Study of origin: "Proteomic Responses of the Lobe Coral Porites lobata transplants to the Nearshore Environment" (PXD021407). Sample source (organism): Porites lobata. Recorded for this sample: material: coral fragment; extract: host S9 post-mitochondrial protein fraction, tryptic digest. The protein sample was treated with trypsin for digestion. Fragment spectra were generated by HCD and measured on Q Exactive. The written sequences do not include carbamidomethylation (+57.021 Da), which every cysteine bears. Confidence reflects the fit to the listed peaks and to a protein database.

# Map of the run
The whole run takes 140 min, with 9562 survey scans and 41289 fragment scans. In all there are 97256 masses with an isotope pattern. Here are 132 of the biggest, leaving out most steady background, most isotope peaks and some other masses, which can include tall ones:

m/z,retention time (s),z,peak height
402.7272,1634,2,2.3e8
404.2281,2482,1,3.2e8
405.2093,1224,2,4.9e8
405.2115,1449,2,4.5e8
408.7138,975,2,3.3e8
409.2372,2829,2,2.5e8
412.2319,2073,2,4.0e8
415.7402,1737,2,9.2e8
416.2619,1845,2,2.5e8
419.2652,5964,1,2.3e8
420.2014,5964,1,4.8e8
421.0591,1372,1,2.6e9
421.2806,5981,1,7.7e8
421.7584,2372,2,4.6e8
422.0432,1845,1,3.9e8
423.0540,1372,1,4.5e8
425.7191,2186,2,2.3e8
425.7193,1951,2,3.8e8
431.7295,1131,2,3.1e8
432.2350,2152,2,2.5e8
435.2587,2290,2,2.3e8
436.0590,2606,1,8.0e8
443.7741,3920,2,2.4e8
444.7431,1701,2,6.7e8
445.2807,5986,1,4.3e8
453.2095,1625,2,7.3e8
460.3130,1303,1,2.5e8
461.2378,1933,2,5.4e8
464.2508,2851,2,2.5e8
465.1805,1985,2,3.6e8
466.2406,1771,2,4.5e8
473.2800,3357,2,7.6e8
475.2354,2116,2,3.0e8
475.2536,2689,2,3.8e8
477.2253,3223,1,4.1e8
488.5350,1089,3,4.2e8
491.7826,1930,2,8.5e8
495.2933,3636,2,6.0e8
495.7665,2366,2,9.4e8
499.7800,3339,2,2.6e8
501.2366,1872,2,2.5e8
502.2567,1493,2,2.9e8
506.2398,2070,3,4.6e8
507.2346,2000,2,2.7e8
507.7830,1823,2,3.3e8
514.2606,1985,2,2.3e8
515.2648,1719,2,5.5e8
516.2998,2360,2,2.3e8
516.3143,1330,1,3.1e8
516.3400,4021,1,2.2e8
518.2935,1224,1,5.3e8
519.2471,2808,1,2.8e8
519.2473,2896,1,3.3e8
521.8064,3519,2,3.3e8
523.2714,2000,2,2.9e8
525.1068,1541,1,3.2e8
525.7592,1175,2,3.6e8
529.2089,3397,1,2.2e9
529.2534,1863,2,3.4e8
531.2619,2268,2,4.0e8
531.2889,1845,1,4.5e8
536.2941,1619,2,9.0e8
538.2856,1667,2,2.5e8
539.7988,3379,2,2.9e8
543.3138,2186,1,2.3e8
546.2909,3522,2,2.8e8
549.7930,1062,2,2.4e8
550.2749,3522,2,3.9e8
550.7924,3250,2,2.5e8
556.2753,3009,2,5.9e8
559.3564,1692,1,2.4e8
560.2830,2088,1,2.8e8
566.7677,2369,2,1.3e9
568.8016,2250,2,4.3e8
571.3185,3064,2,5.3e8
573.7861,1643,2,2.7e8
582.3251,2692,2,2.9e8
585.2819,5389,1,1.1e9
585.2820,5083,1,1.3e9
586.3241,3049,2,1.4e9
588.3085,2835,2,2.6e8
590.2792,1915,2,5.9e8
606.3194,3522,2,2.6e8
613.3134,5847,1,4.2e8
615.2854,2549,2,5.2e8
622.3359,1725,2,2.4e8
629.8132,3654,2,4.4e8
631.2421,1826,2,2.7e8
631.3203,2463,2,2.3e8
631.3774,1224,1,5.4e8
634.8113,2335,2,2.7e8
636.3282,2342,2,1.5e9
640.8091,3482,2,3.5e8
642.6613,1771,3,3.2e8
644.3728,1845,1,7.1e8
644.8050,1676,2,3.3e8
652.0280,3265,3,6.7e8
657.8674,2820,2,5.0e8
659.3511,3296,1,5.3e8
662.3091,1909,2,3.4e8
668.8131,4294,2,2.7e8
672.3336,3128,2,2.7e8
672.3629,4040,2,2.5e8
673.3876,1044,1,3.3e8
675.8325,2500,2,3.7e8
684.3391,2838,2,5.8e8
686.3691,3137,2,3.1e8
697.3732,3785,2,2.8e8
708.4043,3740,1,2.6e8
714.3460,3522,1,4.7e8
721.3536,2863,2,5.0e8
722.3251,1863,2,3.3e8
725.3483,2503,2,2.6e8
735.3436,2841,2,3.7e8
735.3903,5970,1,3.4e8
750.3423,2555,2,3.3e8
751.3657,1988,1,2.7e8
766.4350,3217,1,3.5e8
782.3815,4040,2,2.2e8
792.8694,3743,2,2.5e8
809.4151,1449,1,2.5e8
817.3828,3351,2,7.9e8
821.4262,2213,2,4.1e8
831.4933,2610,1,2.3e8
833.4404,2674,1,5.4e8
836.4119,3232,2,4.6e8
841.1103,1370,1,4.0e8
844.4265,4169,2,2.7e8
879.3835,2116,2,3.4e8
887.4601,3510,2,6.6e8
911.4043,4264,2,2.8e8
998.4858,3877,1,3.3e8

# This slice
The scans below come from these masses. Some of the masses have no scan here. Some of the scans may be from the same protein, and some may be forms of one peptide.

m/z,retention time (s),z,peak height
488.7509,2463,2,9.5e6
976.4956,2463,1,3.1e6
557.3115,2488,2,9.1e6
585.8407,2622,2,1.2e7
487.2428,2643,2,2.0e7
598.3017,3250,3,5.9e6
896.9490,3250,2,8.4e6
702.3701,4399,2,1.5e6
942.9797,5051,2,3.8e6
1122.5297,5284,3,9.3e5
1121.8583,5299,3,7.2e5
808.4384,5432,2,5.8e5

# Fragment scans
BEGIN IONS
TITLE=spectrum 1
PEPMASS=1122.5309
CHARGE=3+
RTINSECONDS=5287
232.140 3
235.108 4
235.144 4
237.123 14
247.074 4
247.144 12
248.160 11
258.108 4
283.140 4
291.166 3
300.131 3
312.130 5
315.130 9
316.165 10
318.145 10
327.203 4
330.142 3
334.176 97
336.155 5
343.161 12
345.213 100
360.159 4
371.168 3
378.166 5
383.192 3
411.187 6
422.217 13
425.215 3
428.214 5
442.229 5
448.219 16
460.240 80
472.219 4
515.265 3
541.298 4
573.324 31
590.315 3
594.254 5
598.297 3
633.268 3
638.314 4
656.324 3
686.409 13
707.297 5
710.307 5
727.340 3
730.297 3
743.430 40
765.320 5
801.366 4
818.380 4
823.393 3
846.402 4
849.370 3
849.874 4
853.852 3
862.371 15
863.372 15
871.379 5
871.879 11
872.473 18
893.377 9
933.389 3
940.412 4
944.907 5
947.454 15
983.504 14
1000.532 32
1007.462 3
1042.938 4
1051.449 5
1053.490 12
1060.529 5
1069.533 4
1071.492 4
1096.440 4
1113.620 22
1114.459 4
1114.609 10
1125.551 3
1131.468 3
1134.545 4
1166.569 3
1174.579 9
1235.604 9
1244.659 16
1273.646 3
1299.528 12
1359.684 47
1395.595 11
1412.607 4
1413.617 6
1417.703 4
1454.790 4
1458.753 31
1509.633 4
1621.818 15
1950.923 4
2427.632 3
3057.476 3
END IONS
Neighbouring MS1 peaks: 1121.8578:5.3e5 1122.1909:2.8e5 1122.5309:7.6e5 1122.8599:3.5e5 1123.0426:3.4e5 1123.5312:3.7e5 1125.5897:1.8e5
Plausible peptides:
* VFSMEGNQGYDALNNTYVDMIQEGIIDPTK picked at isotope +3 - 99%
From: Heat shock protein 60 (PLOB_00041239, A0ABN8PBM7)
Peak identities:
345.213 y3
334.176 b3
460.240 y4
1359.684 y12
743.430 y7
1000.532 y9
573.324 y5
1458.753 y13
1113.620 y10
872.473 y8
1244.659 y11
1621.818 y14
983.504 y9-NH3
686.409 y6
1299.528 b12
247.144 b2
248.160 y2
1395.595 b13-NH3
316.165 b3-H2O
1235.604 y22^2
315.130 QEG internal
893.377 b8
1413.617 b13 isotope
594.254 b5
312.130 NNT-H2O internal
378.166 YVD internal
428.214 IQEG internal
765.320 b7
442.229 y4-H2O
1509.633 b14-NH3
327.203 y3-H2O
258.108 QE internal
1412.607 b13
247.074 DM internal
360.159 DMI internal
1096.440 b10-NH3
235.108 FS internal
330.142 NNT internal
633.268 b6-H2O
1125.551 y20^2
300.131 GNQ internal

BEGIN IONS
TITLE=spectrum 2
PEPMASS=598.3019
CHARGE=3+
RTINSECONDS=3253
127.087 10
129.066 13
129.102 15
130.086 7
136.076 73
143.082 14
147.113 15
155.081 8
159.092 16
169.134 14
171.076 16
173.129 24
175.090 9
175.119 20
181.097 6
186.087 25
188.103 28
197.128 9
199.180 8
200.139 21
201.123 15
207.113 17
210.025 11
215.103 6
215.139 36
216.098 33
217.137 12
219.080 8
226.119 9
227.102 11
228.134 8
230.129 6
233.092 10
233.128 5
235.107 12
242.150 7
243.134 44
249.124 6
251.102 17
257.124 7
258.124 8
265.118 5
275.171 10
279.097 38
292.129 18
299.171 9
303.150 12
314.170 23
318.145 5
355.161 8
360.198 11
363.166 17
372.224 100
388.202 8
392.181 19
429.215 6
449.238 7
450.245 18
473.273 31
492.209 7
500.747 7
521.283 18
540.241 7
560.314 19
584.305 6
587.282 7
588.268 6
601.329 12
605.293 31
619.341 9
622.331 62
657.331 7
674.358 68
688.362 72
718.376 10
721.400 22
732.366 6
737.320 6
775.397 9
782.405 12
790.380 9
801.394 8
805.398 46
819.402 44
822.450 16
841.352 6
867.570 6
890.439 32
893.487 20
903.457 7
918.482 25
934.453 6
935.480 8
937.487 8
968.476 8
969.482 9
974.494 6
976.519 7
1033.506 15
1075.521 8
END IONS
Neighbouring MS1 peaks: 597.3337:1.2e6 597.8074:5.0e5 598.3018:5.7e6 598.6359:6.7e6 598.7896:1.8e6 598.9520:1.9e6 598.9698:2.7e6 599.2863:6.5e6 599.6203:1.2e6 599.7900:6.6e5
Plausible peptides:
* IEAYQLGQAMSQTPGAK - 99%
From: Enoyl-CoA hydratase/isomerase family protein (PLOB_00009867, A0ABN8NCT7)
Peak identities:
372.224 y4
136.076 immonium Y
688.362 y7
819.402 y8
243.134 b2
215.139 a2
890.439 y9
605.293 b5
473.273 y5
314.170 b3
200.139 y2-H2O
363.166 AYQ internal
129.102 y1-H2O
147.113 y1
201.123 y2-NH3
601.329 y6
275.171 y3
718.376 b6
226.119 PGA internal
299.171 QLG internal
775.397 b7
1075.521 y11
228.134 y5-H2O^2
801.394 y8-H2O
257.124 GQA internal
500.747 y10-H2O^2
587.282 b5-H2O
130.086 y1-NH3
492.209 EAYQ internal
903.457 b8
974.494 b9
588.268 b5-NH3
584.305 y6-NH3
Looks chimeric with: NTPEQNAM(ox)ATVTAFQR/3 at m/z 598.95, with y1 175.119, b2 216.098, y3 450.245, y4 521.283, y5 622.331, y6 721.400, y7 822.450, y8 893.487

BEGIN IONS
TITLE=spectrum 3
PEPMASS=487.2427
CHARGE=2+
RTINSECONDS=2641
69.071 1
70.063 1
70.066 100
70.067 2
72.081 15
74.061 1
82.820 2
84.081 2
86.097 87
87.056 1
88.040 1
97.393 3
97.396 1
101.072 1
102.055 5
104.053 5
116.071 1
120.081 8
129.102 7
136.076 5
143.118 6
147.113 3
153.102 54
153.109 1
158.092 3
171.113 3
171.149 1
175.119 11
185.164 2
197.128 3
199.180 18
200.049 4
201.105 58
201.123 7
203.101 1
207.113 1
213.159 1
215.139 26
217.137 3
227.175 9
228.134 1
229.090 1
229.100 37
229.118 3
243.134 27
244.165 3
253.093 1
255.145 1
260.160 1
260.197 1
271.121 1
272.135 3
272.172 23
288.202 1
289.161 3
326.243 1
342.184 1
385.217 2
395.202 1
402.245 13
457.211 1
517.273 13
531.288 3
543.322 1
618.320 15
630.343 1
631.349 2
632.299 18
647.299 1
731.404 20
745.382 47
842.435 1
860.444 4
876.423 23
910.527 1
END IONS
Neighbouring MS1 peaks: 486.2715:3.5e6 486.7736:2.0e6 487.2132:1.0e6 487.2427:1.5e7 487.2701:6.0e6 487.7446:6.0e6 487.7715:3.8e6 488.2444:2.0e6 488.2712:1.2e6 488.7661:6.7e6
Plausible peptides:
* PMLDDLNR - 99%
From: Enoyl-CoA hydratase/isomerase family protein (PLOB_00009867, A0ABN8NCT7)
Peak identities:
70.066 immonium P
86.097 immonium L/I
201.105 a2
745.382 y6
229.100 b2
876.423 y7
632.299 y5
517.273 y4
402.245 y3
175.119 y1
201.123 LD-CO internal
104.053 immonium M
272.135 y2-NH3
229.118 LD internal
289.161 y2
158.092 y1-NH3
385.217 y3-NH3
228.134 LN internal
87.056 immonium N
88.040 immonium D
342.184 b3
457.211 b4

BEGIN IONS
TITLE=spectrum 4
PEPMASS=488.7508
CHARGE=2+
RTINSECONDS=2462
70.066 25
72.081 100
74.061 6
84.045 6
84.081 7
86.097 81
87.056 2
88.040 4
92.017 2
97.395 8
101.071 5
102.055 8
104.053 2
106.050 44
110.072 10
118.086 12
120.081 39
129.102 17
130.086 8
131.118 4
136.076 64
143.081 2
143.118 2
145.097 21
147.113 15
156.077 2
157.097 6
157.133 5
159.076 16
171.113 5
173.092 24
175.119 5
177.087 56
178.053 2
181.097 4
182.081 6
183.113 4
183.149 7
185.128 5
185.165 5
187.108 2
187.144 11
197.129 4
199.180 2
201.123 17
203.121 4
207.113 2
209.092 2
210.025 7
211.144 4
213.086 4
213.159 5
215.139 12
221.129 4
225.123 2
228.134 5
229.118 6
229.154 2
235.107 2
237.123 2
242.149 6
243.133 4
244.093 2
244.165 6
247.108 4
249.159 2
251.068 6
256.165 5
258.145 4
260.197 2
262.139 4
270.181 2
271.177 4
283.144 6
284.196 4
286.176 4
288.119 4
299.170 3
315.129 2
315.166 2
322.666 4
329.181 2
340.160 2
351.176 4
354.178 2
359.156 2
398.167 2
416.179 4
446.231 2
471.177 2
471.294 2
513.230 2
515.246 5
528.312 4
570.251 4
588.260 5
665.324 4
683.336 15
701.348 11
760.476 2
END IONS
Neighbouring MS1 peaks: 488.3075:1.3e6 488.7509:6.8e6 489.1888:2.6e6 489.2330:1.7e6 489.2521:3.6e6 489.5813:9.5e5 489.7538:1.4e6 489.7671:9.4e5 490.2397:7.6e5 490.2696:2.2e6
Plausible peptides:
* TAITDAAGVAS - 98%
From: Heat shock protein 60 (PLOB_00041239, A0ABN8PBM7)
Peak identities:
72.081 immonium V
86.097 immonium L/I
177.087 y2
106.050 y1
173.092 b2
145.097 a2
129.102 GV-CO internal
159.076 y2-H2O
683.336 b8-H2O
215.139 IT internal
701.348 b8
187.144 IT-CO internal
74.061 a1
157.097 GV internal
228.134 AGV internal
171.113 VA internal
185.128 AI internal
157.133 AI-CO internal
286.176 b3
258.145 y3-H2O
197.129 IT-H2O internal
288.119 TDA internal
88.040 y1-H2O
299.170 AAGV internal
359.156 TDAA internal
143.118 VA-CO internal
315.129 DAAG internal
143.081 AA internal
315.166 y4-H2O

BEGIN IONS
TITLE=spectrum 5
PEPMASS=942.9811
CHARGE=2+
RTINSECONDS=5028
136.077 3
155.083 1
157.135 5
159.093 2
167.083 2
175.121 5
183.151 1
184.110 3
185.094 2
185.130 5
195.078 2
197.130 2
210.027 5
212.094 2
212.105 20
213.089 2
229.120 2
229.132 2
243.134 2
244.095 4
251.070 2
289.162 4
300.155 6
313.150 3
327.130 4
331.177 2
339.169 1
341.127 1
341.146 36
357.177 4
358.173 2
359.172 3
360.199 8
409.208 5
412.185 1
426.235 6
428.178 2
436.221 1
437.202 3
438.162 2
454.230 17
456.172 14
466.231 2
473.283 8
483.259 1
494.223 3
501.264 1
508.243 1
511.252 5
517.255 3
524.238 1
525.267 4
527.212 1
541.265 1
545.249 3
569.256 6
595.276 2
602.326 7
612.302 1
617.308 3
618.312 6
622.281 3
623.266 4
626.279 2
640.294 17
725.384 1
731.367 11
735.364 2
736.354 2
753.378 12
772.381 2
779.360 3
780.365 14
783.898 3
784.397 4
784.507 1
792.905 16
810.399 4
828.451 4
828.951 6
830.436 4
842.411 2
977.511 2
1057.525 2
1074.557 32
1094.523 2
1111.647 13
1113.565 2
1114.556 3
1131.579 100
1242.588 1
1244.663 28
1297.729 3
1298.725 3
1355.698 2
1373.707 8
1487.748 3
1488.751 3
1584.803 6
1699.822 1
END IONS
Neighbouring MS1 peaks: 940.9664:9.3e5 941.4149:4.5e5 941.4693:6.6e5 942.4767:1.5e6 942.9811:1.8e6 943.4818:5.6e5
Plausible peptides:
* ALDPDEIGPFVEELANR - 90%
From: Enoyl-CoA hydratase/isomerase family protein (PLOB_00009867, A0ABN8NCT7)
Peak identities:
1131.579 y10
1074.557 y9
1244.663 y11
731.367 y6
360.199 y3
473.283 y4
1373.707 y12
602.326 y5
300.155 b3
157.135 a2
185.130 b2
175.121 y1
830.436 y7
289.162 y2
623.266 b6-H2O
784.397 y14-H2O^2
1114.556 y10-NH3
494.223 b5-H2O
1113.565 y10-H2O
213.089 DP internal
229.120 LD internal
977.511 y8
736.354 b7-H2O
243.134 EI internal
185.094 DP-CO internal
1355.698 y12-H2O
1057.525 y9-NH3
155.083 GP internal

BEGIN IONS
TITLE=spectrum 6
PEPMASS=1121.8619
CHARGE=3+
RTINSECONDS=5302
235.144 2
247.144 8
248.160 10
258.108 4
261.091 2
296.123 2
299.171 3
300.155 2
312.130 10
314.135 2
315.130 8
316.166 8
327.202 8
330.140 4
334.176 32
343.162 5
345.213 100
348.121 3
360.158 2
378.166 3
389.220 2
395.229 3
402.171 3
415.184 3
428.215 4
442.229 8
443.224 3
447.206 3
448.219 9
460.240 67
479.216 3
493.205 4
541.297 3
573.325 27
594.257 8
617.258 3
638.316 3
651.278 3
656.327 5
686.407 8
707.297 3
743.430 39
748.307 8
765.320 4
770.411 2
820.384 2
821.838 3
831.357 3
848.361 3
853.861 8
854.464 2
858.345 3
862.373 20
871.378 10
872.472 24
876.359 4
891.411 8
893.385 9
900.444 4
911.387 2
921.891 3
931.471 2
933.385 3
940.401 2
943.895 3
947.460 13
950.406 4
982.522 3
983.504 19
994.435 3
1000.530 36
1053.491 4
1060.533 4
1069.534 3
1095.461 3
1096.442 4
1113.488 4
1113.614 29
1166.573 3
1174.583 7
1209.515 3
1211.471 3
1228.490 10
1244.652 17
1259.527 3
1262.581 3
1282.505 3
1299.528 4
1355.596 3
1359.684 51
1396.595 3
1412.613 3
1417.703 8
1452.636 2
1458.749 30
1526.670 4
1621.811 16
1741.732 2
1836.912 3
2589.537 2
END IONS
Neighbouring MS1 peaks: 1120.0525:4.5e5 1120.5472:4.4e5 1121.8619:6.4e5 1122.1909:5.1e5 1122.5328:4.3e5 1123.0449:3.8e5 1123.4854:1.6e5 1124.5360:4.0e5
Plausible peptides:
* VFSMEGNQGYDALNNTYVDMIQEGIIDPTK picked at isotope +1 - 99%
From: Heat shock protein 60 (PLOB_00041239, A0ABN8PBM7)
Peak identities:
345.213 y3
460.240 y4
1359.684 y12
743.430 y7
1000.530 y9
334.176 b3
1458.749 y13
1113.614 y10
573.325 y5
872.472 y8
983.504 y9-NH3
1244.652 y11
1621.811 y14
312.130 NNT-H2O internal
1228.490 b11
248.160 y2
893.385 b8
594.257 b5
316.166 b3-H2O
442.229 y4-H2O
686.407 y6
247.144 b2
315.130 QEG internal
327.202 y3-H2O
876.359 b8-NH3
950.406 b9
1526.670 b14
258.108 QE internal
428.215 IQEG internal
765.320 b7
493.205 NNTY internal
330.140 NNT internal
1096.442 b10-NH3
1299.528 b12
447.206 b4-H2O
1282.505 b12-NH3
1412.613 b13
378.166 YVD internal
479.216 TYVD internal
1095.461 b10-H2O
1836.912 y16
1211.471 b11-NH3
933.385 b9-NH3
348.121 SME internal
299.171 ALN internal
651.278 b6
982.522 y9-H2O
443.224 LNNT internal
1741.732 b16
360.158 DMI internal
854.464 y8-H2O
296.123 DPT-H2O internal
300.155 DAL internal
314.135 DPT internal
261.091 ME internal

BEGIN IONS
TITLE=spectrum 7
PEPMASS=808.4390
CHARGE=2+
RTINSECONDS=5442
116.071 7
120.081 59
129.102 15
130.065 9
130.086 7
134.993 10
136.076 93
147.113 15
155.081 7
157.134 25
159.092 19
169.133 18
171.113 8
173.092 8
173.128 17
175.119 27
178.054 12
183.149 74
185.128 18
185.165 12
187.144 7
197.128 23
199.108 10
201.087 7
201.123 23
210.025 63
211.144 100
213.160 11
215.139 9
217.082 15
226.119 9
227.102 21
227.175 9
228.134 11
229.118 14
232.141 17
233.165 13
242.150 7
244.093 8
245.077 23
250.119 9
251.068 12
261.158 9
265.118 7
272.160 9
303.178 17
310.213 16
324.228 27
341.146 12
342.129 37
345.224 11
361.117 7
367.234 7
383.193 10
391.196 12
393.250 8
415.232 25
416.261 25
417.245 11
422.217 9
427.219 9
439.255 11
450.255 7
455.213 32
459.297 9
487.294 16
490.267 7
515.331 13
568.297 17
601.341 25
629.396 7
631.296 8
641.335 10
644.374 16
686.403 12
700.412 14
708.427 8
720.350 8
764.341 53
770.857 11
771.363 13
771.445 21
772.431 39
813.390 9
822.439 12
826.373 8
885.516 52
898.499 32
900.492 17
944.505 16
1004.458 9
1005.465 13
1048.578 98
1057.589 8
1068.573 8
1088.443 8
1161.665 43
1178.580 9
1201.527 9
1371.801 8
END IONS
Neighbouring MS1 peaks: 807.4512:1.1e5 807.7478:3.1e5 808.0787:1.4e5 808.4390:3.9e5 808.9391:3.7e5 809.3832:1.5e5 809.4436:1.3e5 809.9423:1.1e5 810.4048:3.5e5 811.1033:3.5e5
Plausible peptides:
* DEPLLYLQEVLQR - 99%
From: Enoyl-CoA hydratase/isomerase family protein (PLOB_00009867, A0ABN8NCT7)
Peak identities:
1048.578 y8
136.076 immonium Y
885.516 y7
1161.665 y9
772.431 y6
342.129 b3
455.213 b4
324.228 PLL internal
175.119 y1
416.261 y3
245.077 b2
303.178 y2
568.297 b5
644.374 y5
487.294 PLLY internal
217.082 a2
515.331 y4
686.403 y11^2
427.219 a4
1371.801 y11

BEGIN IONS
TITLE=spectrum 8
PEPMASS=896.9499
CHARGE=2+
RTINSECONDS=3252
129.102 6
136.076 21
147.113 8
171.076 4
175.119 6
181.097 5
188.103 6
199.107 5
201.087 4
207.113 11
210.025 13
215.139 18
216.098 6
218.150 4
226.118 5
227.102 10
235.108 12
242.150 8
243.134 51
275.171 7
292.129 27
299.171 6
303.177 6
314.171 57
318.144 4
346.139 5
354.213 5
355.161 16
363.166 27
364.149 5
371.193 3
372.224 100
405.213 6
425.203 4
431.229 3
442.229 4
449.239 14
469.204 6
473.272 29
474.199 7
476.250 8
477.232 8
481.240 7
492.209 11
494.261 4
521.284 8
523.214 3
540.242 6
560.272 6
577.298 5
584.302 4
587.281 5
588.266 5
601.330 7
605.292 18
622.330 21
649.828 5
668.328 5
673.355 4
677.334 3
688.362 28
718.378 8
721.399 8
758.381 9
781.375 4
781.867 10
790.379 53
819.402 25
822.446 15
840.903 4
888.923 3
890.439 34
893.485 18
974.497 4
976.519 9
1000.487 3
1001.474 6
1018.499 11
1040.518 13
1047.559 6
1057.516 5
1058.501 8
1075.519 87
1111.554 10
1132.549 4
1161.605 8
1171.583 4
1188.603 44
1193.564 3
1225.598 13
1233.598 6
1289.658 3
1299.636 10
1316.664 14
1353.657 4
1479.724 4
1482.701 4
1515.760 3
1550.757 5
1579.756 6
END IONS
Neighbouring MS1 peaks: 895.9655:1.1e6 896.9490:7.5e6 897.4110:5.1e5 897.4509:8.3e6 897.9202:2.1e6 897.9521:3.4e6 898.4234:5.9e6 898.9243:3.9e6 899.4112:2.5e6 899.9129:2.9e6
Same neutral mass as scan 2, at another charge and at about the same time. Shared peaks include scan 2's y3, y4, y5, y6, y7, y8, y9 and y11.
Plausible peptides:
* IEAYQLGQAMSQTPGAK - 99%
From: Enoyl-CoA hydratase/isomerase family protein (PLOB_00009867, A0ABN8NCT7)
Peak identities:
372.224 y4
1075.519 y11
314.171 b3
243.134 b2
1188.603 y12
890.439 y9
473.272 y5
688.362 y7
363.166 AYQ internal
292.129 YQ internal
819.402 y8
136.076 immonium Y
215.139 a2
605.292 b5
449.239 a4
1316.664 y13
235.108 AY internal
492.209 EAYQ internal
207.113 AY-CO internal
1018.499 y10
1299.636 y13-NH3
242.150 QL internal
718.378 b6
476.250 AYQL internal
1058.501 y11-NH3
477.232 b4
147.113 y1
275.171 y3
601.330 y6
405.213 YQL internal
1001.474 y10-NH3
299.171 QLG internal
129.102 y1-H2O
587.281 b5-H2O
354.213 y4-H2O
1550.757 y15
226.118 PGA internal
577.298 a5
649.828 y13-H2O^2
1057.516 y11-H2O
181.097 TP-H2O internal
588.266 b5-NH3
199.107 TP internal
364.149 EAY internal
346.139 EAY-H2O internal
201.087 EA internal
218.150 y2
584.302 y6-NH3
1479.724 y14
974.497 b9
1171.583 y12-NH3
1000.487 y10-H2O
Looks chimeric with: NTPEQNAM(ox)ATVTAFQR/2 at m/z 897.92, with y1 175.119, b2 216.098, y2 303.177, y4 521.284, y5 622.330, y6 721.399, y7 822.446, y8 893.485, y9 1040.518, y10 1111.554, y11 1225.598, y12 1353.657, y13 1482.701, y14 1579.756

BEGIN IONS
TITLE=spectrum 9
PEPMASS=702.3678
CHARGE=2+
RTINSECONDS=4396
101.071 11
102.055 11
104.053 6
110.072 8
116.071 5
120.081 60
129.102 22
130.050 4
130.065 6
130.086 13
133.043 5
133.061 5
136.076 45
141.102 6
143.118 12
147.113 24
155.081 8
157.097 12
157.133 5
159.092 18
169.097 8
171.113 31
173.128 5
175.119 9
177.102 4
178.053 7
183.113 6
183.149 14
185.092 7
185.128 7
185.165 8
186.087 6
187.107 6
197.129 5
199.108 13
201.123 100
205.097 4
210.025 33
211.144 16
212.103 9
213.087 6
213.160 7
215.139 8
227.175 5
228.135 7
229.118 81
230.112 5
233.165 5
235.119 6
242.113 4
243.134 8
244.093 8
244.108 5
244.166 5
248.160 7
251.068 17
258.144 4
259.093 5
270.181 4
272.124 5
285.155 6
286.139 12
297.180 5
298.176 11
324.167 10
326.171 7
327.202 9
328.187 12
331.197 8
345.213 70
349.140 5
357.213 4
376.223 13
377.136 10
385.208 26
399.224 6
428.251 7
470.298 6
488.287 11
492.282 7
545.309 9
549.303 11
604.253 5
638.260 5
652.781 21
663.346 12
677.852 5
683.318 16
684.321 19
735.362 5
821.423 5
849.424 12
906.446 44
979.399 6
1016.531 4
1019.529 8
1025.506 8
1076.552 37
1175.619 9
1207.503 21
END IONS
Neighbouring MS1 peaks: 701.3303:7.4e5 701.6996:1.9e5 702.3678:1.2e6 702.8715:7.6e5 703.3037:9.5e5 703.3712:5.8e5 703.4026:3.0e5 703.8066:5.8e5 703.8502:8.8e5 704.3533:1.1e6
Plausible peptides:
* DIVGLGWNGFPTK - 99%
From: Cytidine and dCMP deaminase domain-containing protein 1 (PLOB_00047367, A0ABN8PTM6)
Peak identities:
201.123 a2
229.118 b2
345.213 y3
120.081 immonium F
906.446 y8
1076.552 y10
171.113 GL internal
385.208 b4
147.113 y1
129.102 y1-H2O
159.092 immonium W
130.086 y1-NH3
199.108 PT internal
143.118 GL-CO internal
328.187 b3
849.424 y7
663.346 y6
157.097 VG internal
549.303 y5
327.202 y3-H2O
1175.619 y11
1019.529 y9
185.165 IV-CO internal
228.135 GLG internal
213.160 IV internal
248.160 y2
492.282 y4
244.108 GW internal
205.097 GF internal
270.181 IVG internal
357.213 a4
177.102 GF-CO internal

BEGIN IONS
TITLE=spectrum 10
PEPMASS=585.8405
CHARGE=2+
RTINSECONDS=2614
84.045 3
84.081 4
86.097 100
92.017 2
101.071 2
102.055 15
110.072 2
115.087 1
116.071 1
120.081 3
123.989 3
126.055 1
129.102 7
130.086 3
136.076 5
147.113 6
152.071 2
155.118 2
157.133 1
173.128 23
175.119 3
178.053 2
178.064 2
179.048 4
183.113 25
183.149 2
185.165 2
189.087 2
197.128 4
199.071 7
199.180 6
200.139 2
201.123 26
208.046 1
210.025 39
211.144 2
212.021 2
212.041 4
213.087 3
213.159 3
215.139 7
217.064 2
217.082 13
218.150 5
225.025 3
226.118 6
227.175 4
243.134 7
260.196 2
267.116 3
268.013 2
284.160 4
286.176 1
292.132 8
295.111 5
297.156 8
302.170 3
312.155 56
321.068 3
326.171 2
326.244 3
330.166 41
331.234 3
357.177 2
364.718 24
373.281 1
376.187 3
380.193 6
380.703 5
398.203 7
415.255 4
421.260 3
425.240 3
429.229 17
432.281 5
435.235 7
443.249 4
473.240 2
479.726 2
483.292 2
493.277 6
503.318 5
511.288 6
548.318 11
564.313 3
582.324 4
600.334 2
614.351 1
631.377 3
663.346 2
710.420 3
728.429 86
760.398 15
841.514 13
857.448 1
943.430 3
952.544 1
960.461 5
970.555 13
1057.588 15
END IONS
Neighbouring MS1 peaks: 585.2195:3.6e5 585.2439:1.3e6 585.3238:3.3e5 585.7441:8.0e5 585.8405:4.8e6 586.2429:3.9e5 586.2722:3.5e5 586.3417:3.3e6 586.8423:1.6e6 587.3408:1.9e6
Plausible peptides:
* ISELPQATIAK - 99%
From: Enoyl-CoA hydratase/isomerase family protein (PLOB_00009867, A0ABN8NCT7)
Peak identities:
86.097 immonium L/I
728.429 y7
312.155 b3-H2O
330.166 b3
201.123 b2
183.113 b2-H2O
364.718 y7^2
173.128 a2
1057.588 y10
102.055 immonium E
217.082 SE internal
841.514 y8
970.555 y9
297.156 PQA internal
129.102 y1-H2O
199.071 SE-H2O internal
215.139 TI internal
398.203 PQAT internal
243.134 EL internal
147.113 y1
226.118 PQ internal
511.288 PQATI internal
503.318 y5
218.150 y2
432.281 y4
415.255 y4-NH3
443.249 b4
197.128 TI-H2O internal
84.081 immonium K-NH3
582.324 PQATIA internal
130.086 y1-NH3
421.260 y8^2
425.240 b4-H2O
84.045 immonium E-H2O
631.377 y6
302.170 a3
710.420 y7-H2O
331.234 y3
211.144 LP internal
183.149 LP-CO internal
189.087 SE-CO internal
101.071 immonium Q
200.139 y2-H2O
952.544 y9-H2O
286.176 ATI internal
614.351 y6-NH3

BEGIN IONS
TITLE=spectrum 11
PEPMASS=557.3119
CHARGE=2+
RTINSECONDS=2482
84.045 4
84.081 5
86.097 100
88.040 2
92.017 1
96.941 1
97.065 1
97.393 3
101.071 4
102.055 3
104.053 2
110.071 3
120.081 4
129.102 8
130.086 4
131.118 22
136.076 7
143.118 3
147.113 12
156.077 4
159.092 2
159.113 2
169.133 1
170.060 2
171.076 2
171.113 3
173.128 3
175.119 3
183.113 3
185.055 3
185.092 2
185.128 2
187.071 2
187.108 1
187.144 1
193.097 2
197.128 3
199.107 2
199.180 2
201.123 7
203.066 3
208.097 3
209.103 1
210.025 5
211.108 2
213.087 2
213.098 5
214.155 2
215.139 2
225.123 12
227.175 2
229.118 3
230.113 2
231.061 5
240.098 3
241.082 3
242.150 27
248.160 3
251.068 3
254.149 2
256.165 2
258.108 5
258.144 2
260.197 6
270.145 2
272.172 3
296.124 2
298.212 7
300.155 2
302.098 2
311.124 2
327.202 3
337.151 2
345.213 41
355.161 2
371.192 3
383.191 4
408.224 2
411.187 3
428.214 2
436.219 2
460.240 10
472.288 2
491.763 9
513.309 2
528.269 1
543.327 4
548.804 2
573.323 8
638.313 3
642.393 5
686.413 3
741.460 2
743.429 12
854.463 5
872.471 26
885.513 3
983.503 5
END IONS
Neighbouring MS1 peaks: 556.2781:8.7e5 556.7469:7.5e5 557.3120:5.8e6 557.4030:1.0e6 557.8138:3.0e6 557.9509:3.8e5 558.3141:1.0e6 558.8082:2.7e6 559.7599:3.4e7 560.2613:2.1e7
Plausible peptides:
* IQEGIIDPTK - 99%
From: Heat shock protein 60 (PLOB_00041239, A0ABN8PBM7)
Peak identities:
86.097 immonium L/I
345.213 y3
242.150 b2
872.471 y8
743.429 y7
147.113 y1
225.123 b2-NH3
460.240 y4
491.763 y9-H2O^2
129.102 y1-H2O
573.323 y5
201.123 ID-CO internal
258.108 QE internal
84.081 immonium K-NH3
854.463 y8-H2O
983.503 y9-NH3
101.071 immonium Q
84.045 immonium E-H2O
130.086 y1-NH3
327.202 y3-H2O
143.118 GI-CO internal
240.098 QE-H2O internal
411.187 b4-NH3
102.055 immonium E
371.192 b3
248.160 y2
171.113 GI internal
229.118 ID internal
686.413 y6
199.107 PT internal
199.180 II-CO internal
187.071 EG internal
300.155 EGI internal
428.214 b4
214.155 a2
213.087 DP internal
185.092 DP-CO internal
230.113 QE-CO internal
88.040 immonium D
227.175 II internal

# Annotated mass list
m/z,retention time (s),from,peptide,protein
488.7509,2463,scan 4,TAITDAAGVAS,Heat shock protein 60 (A0ABN8PBM7)
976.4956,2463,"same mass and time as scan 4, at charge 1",TAITDAAGVAS,Heat shock protein 60 (A0ABN8PBM7)
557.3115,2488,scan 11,IQEGIIDPTK,Heat shock protein 60 (A0ABN8PBM7)
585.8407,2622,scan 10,ISELPQATIAK,Enoyl-CoA hydratase/isomerase family protein (A0ABN8NCT7)
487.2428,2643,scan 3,PMLDDLNR,Enoyl-CoA hydratase/isomerase family protein (A0ABN8NCT7)
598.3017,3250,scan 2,IEAYQLGQAMSQTPGAK,Enoyl-CoA hydratase/isomerase family protein (A0ABN8NCT7)
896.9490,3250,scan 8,IEAYQLGQAMSQTPGAK,Enoyl-CoA hydratase/isomerase family protein (A0ABN8NCT7)
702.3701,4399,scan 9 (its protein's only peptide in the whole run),DIVGLGWNGFPTK,Cytidine and dCMP deaminase domain-containing protein 1 (A0ABN8PTM6) (rests on one peptide)
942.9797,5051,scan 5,ALDPDEIGPFVEELANR,Enoyl-CoA hydratase/isomerase family protein (A0ABN8NCT7)
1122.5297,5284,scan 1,VFSMEGNQGYDALNNTYVDMIQEGIIDPTK picked at isotope +3,Heat shock protein 60 (A0ABN8PBM7)
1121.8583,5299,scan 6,VFSMEGNQGYDALNNTYVDMIQEGIIDPTK picked at isotope +1,Heat shock protein 60 (A0ABN8PBM7)
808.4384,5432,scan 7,DEPLLYLQEVLQR,Enoyl-CoA hydratase/isomerase family protein (A0ABN8NCT7)

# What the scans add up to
- Scans 1, 4, 6 and 11: 3 peptides of Heat shock protein 60 (PLOB_00041239, A0ABN8PBM7). These scans cover residues 504-533 and 537-547 of its 593 residues.
- Scans 2, 3, 5, 7, 8 and 10: 5 peptides of Enoyl-CoA hydratase/isomerase family protein (PLOB_00009867, A0ABN8NCT7). These scans cover residues 33-40, 84-107, 187-203 and 233-249 of its 280 residues.